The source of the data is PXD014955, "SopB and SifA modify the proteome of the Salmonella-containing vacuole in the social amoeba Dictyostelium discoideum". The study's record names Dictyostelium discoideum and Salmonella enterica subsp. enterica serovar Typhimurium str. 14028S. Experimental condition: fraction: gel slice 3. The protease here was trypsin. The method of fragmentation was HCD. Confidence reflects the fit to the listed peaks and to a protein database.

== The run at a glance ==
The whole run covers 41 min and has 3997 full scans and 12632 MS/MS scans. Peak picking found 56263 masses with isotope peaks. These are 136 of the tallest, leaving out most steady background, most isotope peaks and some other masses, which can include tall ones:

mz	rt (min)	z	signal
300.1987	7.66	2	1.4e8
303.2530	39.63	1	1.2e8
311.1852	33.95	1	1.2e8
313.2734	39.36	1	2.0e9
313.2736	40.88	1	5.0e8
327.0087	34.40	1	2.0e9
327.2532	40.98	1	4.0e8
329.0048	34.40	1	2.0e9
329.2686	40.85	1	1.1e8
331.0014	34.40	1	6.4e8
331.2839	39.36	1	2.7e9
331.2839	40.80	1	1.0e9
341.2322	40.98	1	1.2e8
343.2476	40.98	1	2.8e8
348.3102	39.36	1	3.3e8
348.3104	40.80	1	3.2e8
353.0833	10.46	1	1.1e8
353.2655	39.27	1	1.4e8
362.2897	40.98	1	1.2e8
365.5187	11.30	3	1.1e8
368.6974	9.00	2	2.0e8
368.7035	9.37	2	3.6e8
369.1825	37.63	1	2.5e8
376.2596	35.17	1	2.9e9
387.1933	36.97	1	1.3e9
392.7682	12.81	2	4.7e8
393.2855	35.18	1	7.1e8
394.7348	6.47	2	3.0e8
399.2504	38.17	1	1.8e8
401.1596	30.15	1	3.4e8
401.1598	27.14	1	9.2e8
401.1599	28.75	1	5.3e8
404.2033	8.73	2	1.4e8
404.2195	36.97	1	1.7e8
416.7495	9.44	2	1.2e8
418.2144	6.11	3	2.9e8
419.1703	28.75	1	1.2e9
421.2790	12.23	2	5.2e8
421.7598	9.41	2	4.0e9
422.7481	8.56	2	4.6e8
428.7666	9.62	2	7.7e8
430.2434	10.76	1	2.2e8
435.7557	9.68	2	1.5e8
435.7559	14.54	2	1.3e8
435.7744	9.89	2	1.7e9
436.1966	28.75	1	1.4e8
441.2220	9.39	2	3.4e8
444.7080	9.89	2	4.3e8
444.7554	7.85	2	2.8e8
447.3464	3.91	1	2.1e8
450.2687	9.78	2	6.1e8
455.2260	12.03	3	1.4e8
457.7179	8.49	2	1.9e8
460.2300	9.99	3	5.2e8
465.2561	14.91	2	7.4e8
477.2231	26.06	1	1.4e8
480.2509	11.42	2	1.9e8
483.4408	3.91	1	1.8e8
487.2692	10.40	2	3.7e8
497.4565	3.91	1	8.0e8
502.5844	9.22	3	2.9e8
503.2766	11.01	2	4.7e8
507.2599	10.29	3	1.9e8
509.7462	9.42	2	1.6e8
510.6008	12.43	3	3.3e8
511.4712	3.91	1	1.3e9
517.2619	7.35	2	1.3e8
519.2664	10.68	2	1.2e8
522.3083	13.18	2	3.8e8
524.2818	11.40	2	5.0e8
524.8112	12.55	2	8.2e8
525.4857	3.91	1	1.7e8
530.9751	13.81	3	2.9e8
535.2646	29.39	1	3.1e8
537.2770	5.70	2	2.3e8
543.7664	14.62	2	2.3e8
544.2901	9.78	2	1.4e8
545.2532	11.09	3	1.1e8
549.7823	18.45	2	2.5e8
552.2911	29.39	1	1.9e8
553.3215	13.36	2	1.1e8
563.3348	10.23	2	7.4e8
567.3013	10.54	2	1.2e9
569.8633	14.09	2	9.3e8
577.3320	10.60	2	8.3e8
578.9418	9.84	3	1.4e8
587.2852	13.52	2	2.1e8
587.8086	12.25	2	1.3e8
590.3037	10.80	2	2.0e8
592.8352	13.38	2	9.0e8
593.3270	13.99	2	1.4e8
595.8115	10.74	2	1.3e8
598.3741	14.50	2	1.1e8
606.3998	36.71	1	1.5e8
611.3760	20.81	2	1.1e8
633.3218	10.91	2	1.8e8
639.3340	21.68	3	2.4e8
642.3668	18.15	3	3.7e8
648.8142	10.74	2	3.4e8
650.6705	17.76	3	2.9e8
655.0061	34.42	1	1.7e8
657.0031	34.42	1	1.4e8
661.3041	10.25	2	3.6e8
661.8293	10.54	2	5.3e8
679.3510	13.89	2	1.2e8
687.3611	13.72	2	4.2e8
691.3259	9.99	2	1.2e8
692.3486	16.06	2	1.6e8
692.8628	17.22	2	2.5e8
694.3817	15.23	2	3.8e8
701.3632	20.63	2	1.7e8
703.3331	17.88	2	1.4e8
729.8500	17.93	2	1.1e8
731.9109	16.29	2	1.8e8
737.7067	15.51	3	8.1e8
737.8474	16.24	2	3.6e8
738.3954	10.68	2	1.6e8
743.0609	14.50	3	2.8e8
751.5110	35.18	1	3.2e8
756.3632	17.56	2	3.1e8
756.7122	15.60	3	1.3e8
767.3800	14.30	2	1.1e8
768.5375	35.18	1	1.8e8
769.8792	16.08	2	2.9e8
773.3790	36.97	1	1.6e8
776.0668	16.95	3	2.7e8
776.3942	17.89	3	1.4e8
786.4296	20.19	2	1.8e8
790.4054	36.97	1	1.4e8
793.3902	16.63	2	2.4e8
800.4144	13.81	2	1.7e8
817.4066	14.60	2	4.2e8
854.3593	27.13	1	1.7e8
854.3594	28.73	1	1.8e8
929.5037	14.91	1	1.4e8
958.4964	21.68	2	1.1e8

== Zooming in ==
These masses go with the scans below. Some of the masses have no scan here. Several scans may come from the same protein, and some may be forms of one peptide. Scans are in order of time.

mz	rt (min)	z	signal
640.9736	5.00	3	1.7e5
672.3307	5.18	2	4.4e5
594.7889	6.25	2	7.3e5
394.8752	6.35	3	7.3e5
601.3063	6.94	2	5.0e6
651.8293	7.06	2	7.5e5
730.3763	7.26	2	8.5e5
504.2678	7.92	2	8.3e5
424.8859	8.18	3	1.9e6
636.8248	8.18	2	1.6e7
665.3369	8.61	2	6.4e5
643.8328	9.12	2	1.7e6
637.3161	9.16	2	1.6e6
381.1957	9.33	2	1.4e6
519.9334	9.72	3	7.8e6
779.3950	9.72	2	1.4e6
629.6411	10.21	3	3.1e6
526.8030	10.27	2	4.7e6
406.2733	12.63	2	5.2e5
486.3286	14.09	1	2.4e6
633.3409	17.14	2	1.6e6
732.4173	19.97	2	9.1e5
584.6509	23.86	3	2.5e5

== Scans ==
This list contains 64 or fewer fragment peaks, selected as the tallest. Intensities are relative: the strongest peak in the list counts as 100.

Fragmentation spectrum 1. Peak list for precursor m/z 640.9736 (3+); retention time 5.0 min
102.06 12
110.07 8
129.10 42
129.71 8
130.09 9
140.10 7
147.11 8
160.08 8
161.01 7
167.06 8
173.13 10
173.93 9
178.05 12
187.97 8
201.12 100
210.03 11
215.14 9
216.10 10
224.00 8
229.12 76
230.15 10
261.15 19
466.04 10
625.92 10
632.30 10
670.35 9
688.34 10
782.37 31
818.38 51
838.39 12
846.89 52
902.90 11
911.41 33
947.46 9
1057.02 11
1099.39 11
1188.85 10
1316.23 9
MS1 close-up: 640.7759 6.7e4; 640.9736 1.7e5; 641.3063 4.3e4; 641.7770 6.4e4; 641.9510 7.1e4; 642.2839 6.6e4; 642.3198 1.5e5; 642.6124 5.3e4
Putative peptide: VEESTTEQAKPTETENK
Estimated confidence: very likely, 90%
From: Uncharacterized abhydrolase domain-containing protein DDB_G0269086 (DDB_G0269086, Q55EQ3)
Ions assigned: imm. E at 102.06, y1-H2O at 129.10, y1-NH3 at 130.09, y1 at 147.11, a2 at 201.12, b2 at 229.12, y2 at 261.15, y12²⁺ at 688.34, y14²⁺ at 782.37, y7 at 818.38, y15-NH3²⁺ at 838.39, y15²⁺ at 846.89, y16-NH3²⁺ at 902.90, y16²⁺ at 911.41

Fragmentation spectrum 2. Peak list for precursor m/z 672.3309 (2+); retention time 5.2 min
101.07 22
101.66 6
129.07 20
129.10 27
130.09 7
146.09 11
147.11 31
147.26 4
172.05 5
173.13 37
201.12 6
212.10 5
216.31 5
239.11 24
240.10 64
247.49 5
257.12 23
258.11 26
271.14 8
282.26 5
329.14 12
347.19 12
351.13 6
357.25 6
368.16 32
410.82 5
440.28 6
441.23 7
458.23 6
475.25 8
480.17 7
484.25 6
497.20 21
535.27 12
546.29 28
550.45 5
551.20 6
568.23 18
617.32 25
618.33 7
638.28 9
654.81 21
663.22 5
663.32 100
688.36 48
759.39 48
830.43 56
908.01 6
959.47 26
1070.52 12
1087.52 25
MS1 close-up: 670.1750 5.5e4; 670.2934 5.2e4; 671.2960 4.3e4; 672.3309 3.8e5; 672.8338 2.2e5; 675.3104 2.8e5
Putative peptide: QQQEAAAAAQAEK
Estimated confidence: near certain, 99%
From: Uncharacterized abhydrolase domain-containing protein DDB_G0269086 (DDB_G0269086, Q55EQ3)
Ions assigned: a1 at 101.07, y1-H2O at 129.10, y1-NH3 at 130.09, y1 at 147.11, b2-H2O at 239.11, b2-NH3 at 240.10, b2 at 257.12, int. QE at 258.11, int. AAQ at 271.14, int. QEA at 329.14, y3 at 347.19, b3-NH3 at 368.16, y4-NH3 at 458.23, y4 at 475.25, b4-NH3 at 497.20, y11-H2O²⁺ at 535.27, y5 at 546.29, b5-NH3 at 568.23, y6 at 617.32, b6-H2O at 638.28, precursor-H2O²⁺ at 663.32, y7 at 688.36, y8 at 759.39, y9 at 830.43, y10 at 959.47, y11-NH3 at 1070.52, y11 at 1087.52

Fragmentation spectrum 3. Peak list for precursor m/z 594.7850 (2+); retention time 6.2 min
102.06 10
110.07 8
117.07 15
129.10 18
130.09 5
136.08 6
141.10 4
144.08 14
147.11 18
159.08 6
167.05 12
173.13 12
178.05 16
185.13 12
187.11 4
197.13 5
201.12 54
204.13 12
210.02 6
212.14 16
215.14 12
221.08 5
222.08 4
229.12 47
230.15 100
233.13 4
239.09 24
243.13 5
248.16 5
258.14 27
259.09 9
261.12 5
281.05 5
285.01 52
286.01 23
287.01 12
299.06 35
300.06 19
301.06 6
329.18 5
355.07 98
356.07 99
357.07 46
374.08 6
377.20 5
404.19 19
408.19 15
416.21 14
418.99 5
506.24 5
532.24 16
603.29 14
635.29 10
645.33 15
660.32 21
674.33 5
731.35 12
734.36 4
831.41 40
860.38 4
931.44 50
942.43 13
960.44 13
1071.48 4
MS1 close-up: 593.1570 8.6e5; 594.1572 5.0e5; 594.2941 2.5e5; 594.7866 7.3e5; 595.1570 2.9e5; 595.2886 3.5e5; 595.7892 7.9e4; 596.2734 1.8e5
Putative peptide: VEEPVQ(deam)EETK
Estimated confidence: very likely, 85%
Next best: VEEPVTEEEK (long shot, 10%)
Another sequence also explains some of the peaks.
From: Uncharacterized abhydrolase domain-containing protein DDB_G0269086 (DDB_G0269086, Q55EQ3)
Ions assigned under the best match: imm. E at 102.06, y1-H2O at 129.10, y1-NH3 at 130.09, y1 at 147.11, a2 at 201.12, b2 at 229.12, y2-H2O at 230.15, y2 at 248.16, y3 at 377.20, y7²⁺ at 416.21, y4 at 506.24, y5 at 635.29, y6 at 734.36, y7 at 831.41, y8-H2O at 942.43, y8 at 960.44, y9-H2O at 1071.48

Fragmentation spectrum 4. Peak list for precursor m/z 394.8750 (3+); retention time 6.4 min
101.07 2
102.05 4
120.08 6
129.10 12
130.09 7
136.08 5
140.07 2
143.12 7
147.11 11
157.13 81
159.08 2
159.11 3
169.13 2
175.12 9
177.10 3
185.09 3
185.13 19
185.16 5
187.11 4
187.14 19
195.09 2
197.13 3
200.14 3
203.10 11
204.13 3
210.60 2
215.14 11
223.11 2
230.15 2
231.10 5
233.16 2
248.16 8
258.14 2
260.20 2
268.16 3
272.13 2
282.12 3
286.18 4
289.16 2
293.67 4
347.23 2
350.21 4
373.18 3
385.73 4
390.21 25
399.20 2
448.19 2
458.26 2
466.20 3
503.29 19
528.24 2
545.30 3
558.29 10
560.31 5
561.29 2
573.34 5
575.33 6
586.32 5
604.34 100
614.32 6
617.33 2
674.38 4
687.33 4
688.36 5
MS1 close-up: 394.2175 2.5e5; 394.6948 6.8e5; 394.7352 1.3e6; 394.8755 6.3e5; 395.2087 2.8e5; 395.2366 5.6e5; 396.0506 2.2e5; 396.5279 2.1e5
Putative peptide: GHSPSLEQSLK
Estimated confidence: near certain, 99%
From: Uncharacterized abhydrolase domain-containing protein DDB_G0269086 (DDB_G0269086, Q55EQ3)
Ions assigned: imm. Q at 101.07, imm. E at 102.05, y1-H2O at 129.10, y1-NH3 at 130.09, y1 at 147.11, b2 at 195.09, y2 at 260.20, b3 at 282.12, y3 at 347.23, b5-H2O at 448.19, y4-NH3 at 458.26, b5 at 466.20, y5-H2O at 586.32

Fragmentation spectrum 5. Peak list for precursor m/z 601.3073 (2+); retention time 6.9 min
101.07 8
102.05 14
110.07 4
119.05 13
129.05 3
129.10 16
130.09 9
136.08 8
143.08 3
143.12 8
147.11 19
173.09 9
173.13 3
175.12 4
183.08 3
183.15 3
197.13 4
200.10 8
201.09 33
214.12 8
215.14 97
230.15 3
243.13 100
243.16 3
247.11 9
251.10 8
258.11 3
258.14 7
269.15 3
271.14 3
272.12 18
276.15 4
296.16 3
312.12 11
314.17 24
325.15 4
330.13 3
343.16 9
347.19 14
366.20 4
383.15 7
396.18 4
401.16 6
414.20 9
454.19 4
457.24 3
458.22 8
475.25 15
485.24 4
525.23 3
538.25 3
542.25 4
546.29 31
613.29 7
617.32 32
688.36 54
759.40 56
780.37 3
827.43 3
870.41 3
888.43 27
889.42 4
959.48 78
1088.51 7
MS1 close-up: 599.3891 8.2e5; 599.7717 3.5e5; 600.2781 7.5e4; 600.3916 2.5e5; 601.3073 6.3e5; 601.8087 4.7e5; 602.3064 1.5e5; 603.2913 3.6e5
Putative peptide: LEAEAAAAQAEK
Estimated confidence: near certain, 99%
From: Uncharacterized abhydrolase domain-containing protein DDB_G0269086 (DDB_G0269086, Q55EQ3)
Ions assigned: imm. Q at 101.07, imm. E at 102.05, y1-H2O at 129.10, y1-NH3 at 130.09, int. AA at 143.08, y1 at 147.11, int. EA-CO at 173.09, int. EA-H2O at 183.08, int. AQ at 200.10, int. EA at 201.09, int. AAA at 214.12, a2 at 215.14, b2 at 243.13, y2-H2O at 258.14, int. AAQ at 271.14, int. AEA at 272.12, y2 at 276.15, b3-H2O at 296.16, int. EAE-H2O at 312.12, b3 at 314.17, int. EAE at 330.13, int. AEAA at 343.16, y3 at 347.19, int. EAEA at 401.16, y4-H2O at 457.24, y4-NH3 at 458.22, y4 at 475.25, y5 at 546.29, y6 at 617.32, y7 at 688.36, y8 at 759.40, y9 at 888.43, y10 at 959.48

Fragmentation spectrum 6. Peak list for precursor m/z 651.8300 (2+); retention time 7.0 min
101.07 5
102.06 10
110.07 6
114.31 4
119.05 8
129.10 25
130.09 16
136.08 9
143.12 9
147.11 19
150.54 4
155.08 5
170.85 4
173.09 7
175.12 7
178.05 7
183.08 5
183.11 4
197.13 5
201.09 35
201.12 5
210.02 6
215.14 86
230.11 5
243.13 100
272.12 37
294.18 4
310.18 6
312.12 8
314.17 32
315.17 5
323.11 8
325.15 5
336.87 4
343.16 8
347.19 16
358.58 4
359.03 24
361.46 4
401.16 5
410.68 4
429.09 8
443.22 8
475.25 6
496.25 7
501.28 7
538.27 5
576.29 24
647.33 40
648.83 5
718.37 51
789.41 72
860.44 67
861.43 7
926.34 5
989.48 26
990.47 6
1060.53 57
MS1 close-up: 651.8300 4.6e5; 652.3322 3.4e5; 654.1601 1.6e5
Putative peptide: LEAEAAAATQAEK
Estimated confidence: near certain, 99%
From: Uncharacterized abhydrolase domain-containing protein DDB_G0269086 (DDB_G0269086, Q55EQ3)
Ions assigned: imm. Q at 101.07, imm. E at 102.06, y1-H2O at 129.10, y1-NH3 at 130.09, y1 at 147.11, int. AT-H2O at 155.08, int. AT at 173.09, int. EA-H2O at 183.08, int. EA at 201.09, a2 at 215.14, int. TQ at 230.11, b2 at 243.13, int. AEA at 272.12, b3 at 314.17, y6-H2O²⁺ at 315.17, int. AEAA at 343.16, y3 at 347.19, int. EAEA at 401.16, b4 at 443.22, y4 at 475.25, y5 at 576.29, y6 at 647.33, y7 at 718.37, y8 at 789.41, y9 at 860.44, y10 at 989.48, y11 at 1060.53

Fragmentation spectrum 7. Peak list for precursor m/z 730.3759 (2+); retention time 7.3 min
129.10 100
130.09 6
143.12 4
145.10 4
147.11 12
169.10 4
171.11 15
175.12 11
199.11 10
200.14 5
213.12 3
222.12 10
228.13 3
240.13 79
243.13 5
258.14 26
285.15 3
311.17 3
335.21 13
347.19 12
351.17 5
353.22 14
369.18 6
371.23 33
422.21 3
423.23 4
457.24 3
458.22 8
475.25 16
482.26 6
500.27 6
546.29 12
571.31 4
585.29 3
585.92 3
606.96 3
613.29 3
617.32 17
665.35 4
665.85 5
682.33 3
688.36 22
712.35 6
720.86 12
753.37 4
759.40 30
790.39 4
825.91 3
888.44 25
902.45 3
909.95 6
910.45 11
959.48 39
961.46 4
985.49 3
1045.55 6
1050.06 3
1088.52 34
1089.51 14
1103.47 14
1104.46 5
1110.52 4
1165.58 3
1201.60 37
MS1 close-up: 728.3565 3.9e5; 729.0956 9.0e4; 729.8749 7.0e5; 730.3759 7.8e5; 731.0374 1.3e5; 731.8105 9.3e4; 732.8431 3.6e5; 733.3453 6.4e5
Putative peptide: EKLEAEAAAAQAEK selected as M+1
Estimated confidence: near certain, 99%
From: Uncharacterized abhydrolase domain-containing protein DDB_G0269086 (DDB_G0269086, Q55EQ3)
Ions assigned: y1-H2O at 129.10, y1-NH3 at 130.09, y1 at 147.11, b2-H2O at 240.13, int. LE at 243.13, b2 at 258.14, int. AAAA at 285.15, y3 at 347.19, b3-H2O at 353.22, b3 at 371.23, b9²⁺ at 457.24, y4-NH3 at 458.22, y4 at 475.25, b4-H2O at 482.26, b4 at 500.27, y5 at 546.29, b5 at 571.31, y6 at 617.32, y13²⁺ at 665.35, y13²⁺ 13C at 665.85, b6-H2O at 682.33, y7 at 688.36, precursor-H2O²⁺ at 720.86, y8 at 759.40, y9 at 888.44, y10 at 959.48, y11 at 1088.52, b12-H2O at 1165.58, y12 at 1201.60

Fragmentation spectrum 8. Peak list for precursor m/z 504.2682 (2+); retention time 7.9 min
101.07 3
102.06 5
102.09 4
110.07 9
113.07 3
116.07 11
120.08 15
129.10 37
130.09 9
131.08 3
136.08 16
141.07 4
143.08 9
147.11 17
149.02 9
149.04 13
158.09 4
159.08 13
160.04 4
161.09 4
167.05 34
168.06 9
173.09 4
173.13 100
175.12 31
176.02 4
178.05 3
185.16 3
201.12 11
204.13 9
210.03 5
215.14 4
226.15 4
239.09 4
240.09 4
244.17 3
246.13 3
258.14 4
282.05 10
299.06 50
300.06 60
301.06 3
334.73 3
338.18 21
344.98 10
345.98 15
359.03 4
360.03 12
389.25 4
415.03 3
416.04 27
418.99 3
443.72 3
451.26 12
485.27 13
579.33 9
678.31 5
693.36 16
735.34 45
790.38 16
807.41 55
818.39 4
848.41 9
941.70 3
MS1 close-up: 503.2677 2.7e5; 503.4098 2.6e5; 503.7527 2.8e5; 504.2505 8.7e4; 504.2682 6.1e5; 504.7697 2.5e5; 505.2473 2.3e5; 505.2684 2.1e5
Putative peptide: SLNNQLYR
Estimated confidence: very likely, 95%
From: VASt domain-containing protein (DDB_G0272406, Q86AF6)
Ions assigned: imm. Q at 101.07, imm. Y at 136.08, y1-NH3 at 158.09, a2 at 173.13, y1 at 175.12, b2 at 201.12, y2 at 338.18, y3 at 451.26, y4 at 579.33, y5 at 693.36, y6-NH3 at 790.38, y6 at 807.41

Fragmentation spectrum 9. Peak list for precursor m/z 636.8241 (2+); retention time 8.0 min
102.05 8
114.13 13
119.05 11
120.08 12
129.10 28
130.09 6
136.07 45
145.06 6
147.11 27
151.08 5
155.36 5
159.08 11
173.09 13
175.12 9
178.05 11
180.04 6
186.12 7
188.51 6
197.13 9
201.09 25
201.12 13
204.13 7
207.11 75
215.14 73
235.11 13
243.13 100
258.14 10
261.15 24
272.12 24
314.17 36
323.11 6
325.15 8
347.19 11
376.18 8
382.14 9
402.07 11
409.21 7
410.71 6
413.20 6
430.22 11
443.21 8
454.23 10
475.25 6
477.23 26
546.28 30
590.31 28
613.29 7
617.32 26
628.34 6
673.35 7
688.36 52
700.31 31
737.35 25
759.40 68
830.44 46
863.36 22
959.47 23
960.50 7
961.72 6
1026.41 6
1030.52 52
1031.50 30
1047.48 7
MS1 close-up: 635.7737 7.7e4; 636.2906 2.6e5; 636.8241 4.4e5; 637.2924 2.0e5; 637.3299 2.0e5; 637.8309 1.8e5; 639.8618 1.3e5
Putative peptide: LEAEAAAAAQAEK
Estimated confidence: near certain, 99%
From: Uncharacterized abhydrolase domain-containing protein DDB_G0269086 (DDB_G0269086, Q55EQ3)
Ions assigned: imm. E at 102.05, y1-H2O at 129.10, y1-NH3 at 130.09, y1 at 147.11, int. EA-CO at 173.09, int. EA at 201.09, a2 at 215.14, b2 at 243.13, y2-H2O at 258.14, int. AEA at 272.12, b3 at 314.17, y3 at 347.19, b4 at 443.21, y4 at 475.25, y5 at 546.28, y6 at 617.32, y7 at 688.36, y8 at 759.40, y9 at 830.44, y10 at 959.47, y11 at 1030.52

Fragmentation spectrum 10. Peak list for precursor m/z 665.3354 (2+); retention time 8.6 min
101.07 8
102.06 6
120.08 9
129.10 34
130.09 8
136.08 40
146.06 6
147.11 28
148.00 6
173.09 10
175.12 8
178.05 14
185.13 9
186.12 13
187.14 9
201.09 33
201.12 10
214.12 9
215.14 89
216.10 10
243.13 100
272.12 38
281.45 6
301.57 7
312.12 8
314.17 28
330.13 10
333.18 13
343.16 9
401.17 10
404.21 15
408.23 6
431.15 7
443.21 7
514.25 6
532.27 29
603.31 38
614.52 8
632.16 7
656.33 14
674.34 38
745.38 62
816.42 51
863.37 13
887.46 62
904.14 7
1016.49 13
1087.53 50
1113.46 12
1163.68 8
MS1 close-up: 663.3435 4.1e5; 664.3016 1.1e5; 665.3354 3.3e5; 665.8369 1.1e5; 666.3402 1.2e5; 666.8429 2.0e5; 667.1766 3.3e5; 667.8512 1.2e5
Compared with scan 9, the neutral mass is about 57.02 Da heavier. The peaks in common include that scan's b2, b3, b4 and y1. Moved by the same mass: that scan's y3 to 404.21, y4 to 532.27, y5 to 603.31, y6 to 674.34, y7 to 745.38.
Putative peptide: LEAEAAAAAQAE(cam)K
Estimated confidence: very likely, 90%
From: Uncharacterized abhydrolase domain-containing protein DDB_G0269086 (DDB_G0269086, Q55EQ3)
Ions assigned: imm. Q at 101.07, imm. E at 102.06, y1-H2O at 129.10, y1-NH3 at 130.09, y1 at 147.11, int. EA-CO at 173.09, int. EA at 201.09, int. AAA at 214.12, a2 at 215.14, b2 at 243.13, int. AEA at 272.12, int. EAE-H2O at 312.12, b3 at 314.17, int. EAE at 330.13, y2 at 333.18, y3 at 404.21, b4 at 443.21, b5 at 514.25, y4 at 532.27, y5 at 603.31, b7 at 656.33, y6 at 674.34, y7 at 745.38, y8 at 816.42, y9 at 887.46, y10 at 1016.49, y11 at 1087.53

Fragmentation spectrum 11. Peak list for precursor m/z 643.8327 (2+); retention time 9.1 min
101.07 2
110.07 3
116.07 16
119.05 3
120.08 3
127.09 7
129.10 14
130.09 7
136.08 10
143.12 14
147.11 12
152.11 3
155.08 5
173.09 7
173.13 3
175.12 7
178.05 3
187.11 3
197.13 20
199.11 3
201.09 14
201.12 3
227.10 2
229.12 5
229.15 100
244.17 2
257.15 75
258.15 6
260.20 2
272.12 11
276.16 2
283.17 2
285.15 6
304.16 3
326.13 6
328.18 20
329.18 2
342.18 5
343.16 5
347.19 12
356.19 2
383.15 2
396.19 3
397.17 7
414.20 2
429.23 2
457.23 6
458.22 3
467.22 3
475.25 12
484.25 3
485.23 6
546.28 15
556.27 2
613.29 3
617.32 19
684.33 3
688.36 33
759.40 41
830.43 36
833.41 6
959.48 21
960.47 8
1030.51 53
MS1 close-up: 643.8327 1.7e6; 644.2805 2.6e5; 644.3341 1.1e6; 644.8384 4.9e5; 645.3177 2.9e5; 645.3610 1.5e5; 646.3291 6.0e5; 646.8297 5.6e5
Relative to scan 9, the neutral mass is about 14.02 Da heavier. Recurring here: scan 9's y4, y5, y6, y7, y8, y9, y10 and y11. Shifted by that mass: that scan's b2 to 257.15, b3 to 328.18.
Putative peptide: LE(me)AEAAAAAQAEK
Estimated confidence: very likely, 90%
From: Uncharacterized abhydrolase domain-containing protein DDB_G0269086 (DDB_G0269086, Q55EQ3)
Ions assigned: imm. Q at 101.07, y1-H2O at 129.10, y1-NH3 at 130.09, y1 at 147.11, int. AE-CO at 173.09, int. AE at 201.09, a2 at 229.15, b2 at 257.15, int. AEA at 272.12, y2 at 276.16, int. AAAA at 285.15, b3 at 328.18, y3-H2O at 329.18, int. AAAQ at 342.18, int. AEAA at 343.16, y3 at 347.19, y4-NH3 at 458.22, y4 at 475.25, y5 at 546.28, y6 at 617.32, y7 at 688.36, y8 at 759.40, y9 at 830.43, y10 at 959.48, y11 at 1030.51

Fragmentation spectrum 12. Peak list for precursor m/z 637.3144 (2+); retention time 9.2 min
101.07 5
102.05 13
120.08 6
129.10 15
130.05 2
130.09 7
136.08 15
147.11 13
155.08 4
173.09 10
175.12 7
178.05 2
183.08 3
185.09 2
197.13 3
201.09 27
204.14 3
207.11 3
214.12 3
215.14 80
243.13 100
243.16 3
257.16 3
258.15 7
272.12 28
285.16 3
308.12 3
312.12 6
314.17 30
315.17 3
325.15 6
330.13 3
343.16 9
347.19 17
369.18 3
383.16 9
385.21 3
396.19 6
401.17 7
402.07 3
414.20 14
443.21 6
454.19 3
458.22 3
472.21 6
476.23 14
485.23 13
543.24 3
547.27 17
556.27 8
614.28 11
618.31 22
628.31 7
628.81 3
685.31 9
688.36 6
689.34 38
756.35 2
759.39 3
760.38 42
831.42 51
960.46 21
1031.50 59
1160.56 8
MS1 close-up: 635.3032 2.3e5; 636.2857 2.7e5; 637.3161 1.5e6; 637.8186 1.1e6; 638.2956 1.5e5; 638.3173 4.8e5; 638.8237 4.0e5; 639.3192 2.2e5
Relative to scan 9, the neutral mass is about 0.98 Da heavier. Shared peaks include scan 9's b2, b3, b4, y1 and y3. Shifted by that mass: that scan's y4 to 476.23, y5 to 547.27, y6 to 618.31, y7 to 689.34, y8 to 760.38.
Putative peptide: LEAEAAAAAQ(deam)AEK
Estimated confidence: near certain, 99%
From: Uncharacterized abhydrolase domain-containing protein DDB_G0269086 (DDB_G0269086, Q55EQ3)
Ions assigned: imm. E at 102.05, y1-H2O at 129.10, y1-NH3 at 130.09, y1 at 147.11, int. EA-CO at 173.09, int. EA-H2O at 183.08, int. EA at 201.09, int. AAA at 214.12, a2 at 215.14, b2 at 243.13, y2-H2O at 258.15, int. AEA at 272.12, int. AAAA at 285.16, int. EAE-H2O at 312.12, b3 at 314.17, int. EAE at 330.13, int. AEAA at 343.16, y3 at 347.19, int. EAEA at 401.17, b4 at 443.21, y4-H2O at 458.22, y4 at 476.23, y5 at 547.27, y6 at 618.31, precursor-H2O²⁺ at 628.31, precursor-NH3²⁺ at 628.81, y7 at 689.34, y8 at 760.38, y9 at 831.42, y10 at 960.46, y11 at 1031.50

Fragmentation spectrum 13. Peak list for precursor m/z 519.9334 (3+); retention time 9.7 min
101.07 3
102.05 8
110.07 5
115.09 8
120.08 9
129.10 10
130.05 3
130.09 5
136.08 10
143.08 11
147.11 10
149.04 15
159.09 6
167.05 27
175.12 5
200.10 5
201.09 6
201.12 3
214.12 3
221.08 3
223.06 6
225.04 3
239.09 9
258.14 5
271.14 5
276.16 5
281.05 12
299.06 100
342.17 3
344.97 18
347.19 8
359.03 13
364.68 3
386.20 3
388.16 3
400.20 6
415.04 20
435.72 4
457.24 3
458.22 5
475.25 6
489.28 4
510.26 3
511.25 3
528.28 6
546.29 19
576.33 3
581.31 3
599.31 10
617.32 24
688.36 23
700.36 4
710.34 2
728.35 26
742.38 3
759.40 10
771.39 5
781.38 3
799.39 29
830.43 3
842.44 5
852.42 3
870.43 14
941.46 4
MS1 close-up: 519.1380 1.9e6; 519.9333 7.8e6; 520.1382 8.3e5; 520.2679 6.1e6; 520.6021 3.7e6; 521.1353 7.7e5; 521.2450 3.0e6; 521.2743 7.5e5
Compared with scan 9, this peptide measures about 285.14 Da heavier. Recurring here: that scan's y1, y3, y4, y5, y6, y7, y8 and y9. Shifted by that mass: that scan's b2 to 528.28 (b4 here), b3 to 599.31 (b5 here), b4 to 728.35 (b6 here).
Putative peptide: ERLEAEAAAAAQAEK
Estimated confidence: near certain, 99%
From: Uncharacterized abhydrolase domain-containing protein DDB_G0269086 (DDB_G0269086, Q55EQ3)
Ions assigned: imm. Q at 101.07, a1 at 102.05, int. AA-CO at 115.09, y1-H2O at 129.10, y1-NH3 at 130.09, int. AA at 143.08, y1 at 147.11, int. AQ at 200.10, int. EA at 201.09, int. AAA at 214.12, y2-H2O at 258.14, int. AAQ at 271.14, int. AAAQ at 342.17, y3 at 347.19, b6²⁺ at 364.68, b7²⁺ at 400.20, b8²⁺ at 435.72, y4-H2O at 457.24, y4-NH3 at 458.22, y4 at 475.25, b4-H2O at 510.26, b4-NH3 at 511.25, b4 at 528.28, y5 at 546.29, b5 at 599.31, y6 at 617.32, y7 at 688.36, a6 at 700.36, b6-H2O at 710.34, b6 at 728.35, y8 at 759.40, a7 at 771.39, b7-H2O at 781.38, b7 at 799.39, y9 at 830.43, a8 at 842.44, b8-H2O at 852.42, b8 at 870.43, b9 at 941.46

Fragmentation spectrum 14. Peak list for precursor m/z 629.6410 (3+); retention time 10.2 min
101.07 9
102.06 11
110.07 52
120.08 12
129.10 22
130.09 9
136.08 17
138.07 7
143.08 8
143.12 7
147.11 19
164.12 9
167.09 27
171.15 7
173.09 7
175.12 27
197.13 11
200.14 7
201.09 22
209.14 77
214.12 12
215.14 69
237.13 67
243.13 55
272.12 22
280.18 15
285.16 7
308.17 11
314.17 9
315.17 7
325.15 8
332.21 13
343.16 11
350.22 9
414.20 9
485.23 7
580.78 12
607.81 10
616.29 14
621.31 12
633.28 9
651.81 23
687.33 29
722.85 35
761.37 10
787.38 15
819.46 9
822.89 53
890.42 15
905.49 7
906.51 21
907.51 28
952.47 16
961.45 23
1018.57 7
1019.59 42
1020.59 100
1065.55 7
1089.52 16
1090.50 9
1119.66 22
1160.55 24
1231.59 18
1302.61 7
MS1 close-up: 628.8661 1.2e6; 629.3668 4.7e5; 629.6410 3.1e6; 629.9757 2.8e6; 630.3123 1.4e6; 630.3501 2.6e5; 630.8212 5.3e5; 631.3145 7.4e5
Against scan 10, this peptide measures about 557.24 Da heavier. Shared peaks include scan 10's b2 and b3. Moved by the same mass: that scan's y2 to 890.42 (y7 here), y3 to 961.45 (y8 here), y4 to 1089.52 (y9 here), y5 to 1160.55 (y10 here), y6 to 1231.59 (y11 here).
Putative peptide: LEAEAAAAAQAEKEEAER
Estimated confidence: near certain, 99%
From: Uncharacterized abhydrolase domain-containing protein DDB_G0269086 (DDB_G0269086, Q55EQ3)
Ions assigned: imm. Q at 101.07, imm. E at 102.06, y1 at 175.12, int. AAA at 214.12, a2 at 215.14, b2 at 243.13, int. AEA at 272.12, int. AAAA at 285.16, b3 at 314.17, int. AEAA at 343.16, y10²⁺ at 580.78, y11²⁺ at 616.29, y5 at 633.28, y12²⁺ at 651.81, y13²⁺ at 687.33, y14²⁺ at 722.85, y6 at 761.37, y15²⁺ at 787.38, y16²⁺ at 822.89, y7 at 890.42, y8 at 961.45, y9 at 1089.52, y10 at 1160.55, y11 at 1231.59

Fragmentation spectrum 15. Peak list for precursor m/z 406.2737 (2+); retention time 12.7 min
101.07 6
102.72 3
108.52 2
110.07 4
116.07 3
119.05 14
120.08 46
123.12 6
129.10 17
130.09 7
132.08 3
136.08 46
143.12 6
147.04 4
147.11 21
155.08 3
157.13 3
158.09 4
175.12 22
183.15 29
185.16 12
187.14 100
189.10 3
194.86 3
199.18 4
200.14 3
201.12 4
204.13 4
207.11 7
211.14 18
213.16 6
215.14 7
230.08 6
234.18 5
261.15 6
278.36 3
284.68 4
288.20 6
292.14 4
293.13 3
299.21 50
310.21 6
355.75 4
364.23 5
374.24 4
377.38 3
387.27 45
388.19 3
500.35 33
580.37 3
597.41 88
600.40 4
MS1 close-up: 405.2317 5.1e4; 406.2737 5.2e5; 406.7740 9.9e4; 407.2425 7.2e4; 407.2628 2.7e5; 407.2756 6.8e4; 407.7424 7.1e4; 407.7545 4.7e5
Putative peptide: TLPIVLR
Estimated confidence: near certain, 99%
From: Serine/threonine-protein kinase sepA (sepA, Q8T2I8)
Ions assigned: y1-NH3 at 158.09, y1 at 175.12, int. LP-CO at 183.15, int. IV-CO at 185.16, a2 at 187.14, int. LP at 211.14, int. IV at 213.16, b2 at 215.14, y2 at 288.20, y5²⁺ at 299.21, int. PIV at 310.21, y6²⁺ at 355.75, y3 at 387.27, y4 at 500.35, y5-NH3 at 580.37, y5 at 597.41

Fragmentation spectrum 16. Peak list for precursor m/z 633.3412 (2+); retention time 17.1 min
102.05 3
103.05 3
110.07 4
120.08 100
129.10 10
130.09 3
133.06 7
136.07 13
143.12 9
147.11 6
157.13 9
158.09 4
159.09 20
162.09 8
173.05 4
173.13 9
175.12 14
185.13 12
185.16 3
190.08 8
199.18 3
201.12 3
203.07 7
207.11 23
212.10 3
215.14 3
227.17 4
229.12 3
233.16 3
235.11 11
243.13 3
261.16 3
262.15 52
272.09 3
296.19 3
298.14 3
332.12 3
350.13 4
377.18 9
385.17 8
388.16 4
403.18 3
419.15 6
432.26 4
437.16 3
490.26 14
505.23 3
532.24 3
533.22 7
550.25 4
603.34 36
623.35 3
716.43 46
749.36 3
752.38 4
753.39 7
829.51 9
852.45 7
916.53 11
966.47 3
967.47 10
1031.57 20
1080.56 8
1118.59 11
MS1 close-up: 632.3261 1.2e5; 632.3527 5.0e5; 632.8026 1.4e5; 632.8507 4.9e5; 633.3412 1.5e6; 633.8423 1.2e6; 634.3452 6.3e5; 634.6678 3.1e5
Putative peptide: FSDSLILLDSR
Estimated confidence: near certain, 99%
From: VASt domain-containing protein (DDB_G0272406, Q86AF6)
Ions assigned: imm. F at 120.08, y1-NH3 at 158.09, int. SL-CO at 173.13, y1 at 175.12, int. LI-CO at 199.18, int. SL at 201.12, int. SD at 203.07, a2 at 207.11, int. LI at 227.17, int. LD at 229.12, b2 at 235.11, y2 at 262.15, b3-H2O at 332.12, b3 at 350.13, y3 at 377.18, int. SDSL at 403.18, b4-H2O at 419.15, b4 at 437.16, y4 at 490.26, b5-H2O at 532.24, b5 at 550.25, y5 at 603.34, y6 at 716.43, y7 at 829.51, y8 at 916.53, y9 at 1031.57, y10 at 1118.59

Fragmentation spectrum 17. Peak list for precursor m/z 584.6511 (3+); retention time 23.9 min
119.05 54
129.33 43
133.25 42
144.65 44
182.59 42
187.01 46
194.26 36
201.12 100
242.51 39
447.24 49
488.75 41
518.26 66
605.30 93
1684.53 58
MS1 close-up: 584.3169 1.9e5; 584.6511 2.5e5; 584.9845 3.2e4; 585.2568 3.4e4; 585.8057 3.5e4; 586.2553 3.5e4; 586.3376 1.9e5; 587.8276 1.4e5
Putative peptide: DLAFATLSTIISAGGGTR selected as M+1
Estimated confidence: toss-up, 60%
Next best: another sequence or form (toss-up, 40%)
From: VASt domain-containing protein (DDB_G0272406, Q86AF6), if the peptide is right
Ions assigned: a2 at 201.12, y5 at 447.24, b5 at 518.26, y7 at 605.30

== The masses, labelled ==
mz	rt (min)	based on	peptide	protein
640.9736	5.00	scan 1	VEESTTEQAKPTETENK	DDB_G0269086
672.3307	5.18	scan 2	QQQEAAAAAQAEK	DDB_G0269086
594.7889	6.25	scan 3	VEEPVQ(deam)EETK	DDB_G0269086
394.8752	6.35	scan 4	GHSPSLEQSLK	DDB_G0269086
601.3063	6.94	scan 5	LEAEAAAAQAEK	DDB_G0269086
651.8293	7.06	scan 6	LEAEAAAATQAEK	DDB_G0269086
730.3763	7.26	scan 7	EKLEAEAAAAQAEK selected as M+1	DDB_G0269086
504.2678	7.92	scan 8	SLNNQLYR	VASt domain-containing protein (Q86AF6)
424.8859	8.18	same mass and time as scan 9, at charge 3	LEAEAAAAAQAEK	DDB_G0269086
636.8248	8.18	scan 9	LEAEAAAAAQAEK	DDB_G0269086
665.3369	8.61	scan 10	LEAEAAAAAQAE(cam)K	DDB_G0269086
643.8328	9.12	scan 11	LE(me)AEAAAAAQAEK	DDB_G0269086
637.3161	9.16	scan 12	LEAEAAAAAQ(deam)AEK	DDB_G0269086
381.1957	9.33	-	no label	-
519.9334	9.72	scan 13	ERLEAEAAAAAQAEK	DDB_G0269086
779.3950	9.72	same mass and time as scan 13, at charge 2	ERLEAEAAAAAQAEK	DDB_G0269086
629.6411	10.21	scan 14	LEAEAAAAAQAEKEEAER	DDB_G0269086
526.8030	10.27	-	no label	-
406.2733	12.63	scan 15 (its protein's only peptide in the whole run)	TLPIVLR	sepA (rests on one peptide)
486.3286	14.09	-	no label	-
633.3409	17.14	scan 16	FSDSLILLDSR	VASt domain-containing protein (Q86AF6)
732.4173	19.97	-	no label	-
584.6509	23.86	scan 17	DLAFATLSTIISAGGGTR selected as M+1 (uncertain)	VASt domain-containing protein (Q86AF6), if the peptide is right

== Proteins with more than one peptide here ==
- Scans 1, 2, 3, 4, 5, 6, 7, 9, 10, 11, 12, 13 and 14: 10 peptides of Uncharacterized abhydrolase domain-containing protein DDB_G0269086 (DDB_G0269086, Q55EQ3). These scans cover residues 74-84, 401-413, 427-441, 487-499, 590-607, 611-624, 800-809 and 870-886 of its 937 residues.
- Scans 8 and 16: 2 peptides of VASt domain-containing protein (DDB_G0272406, Q86AF6). These scans cover residues 902-920 of its 1021 residues. Scan 17 may belong here too.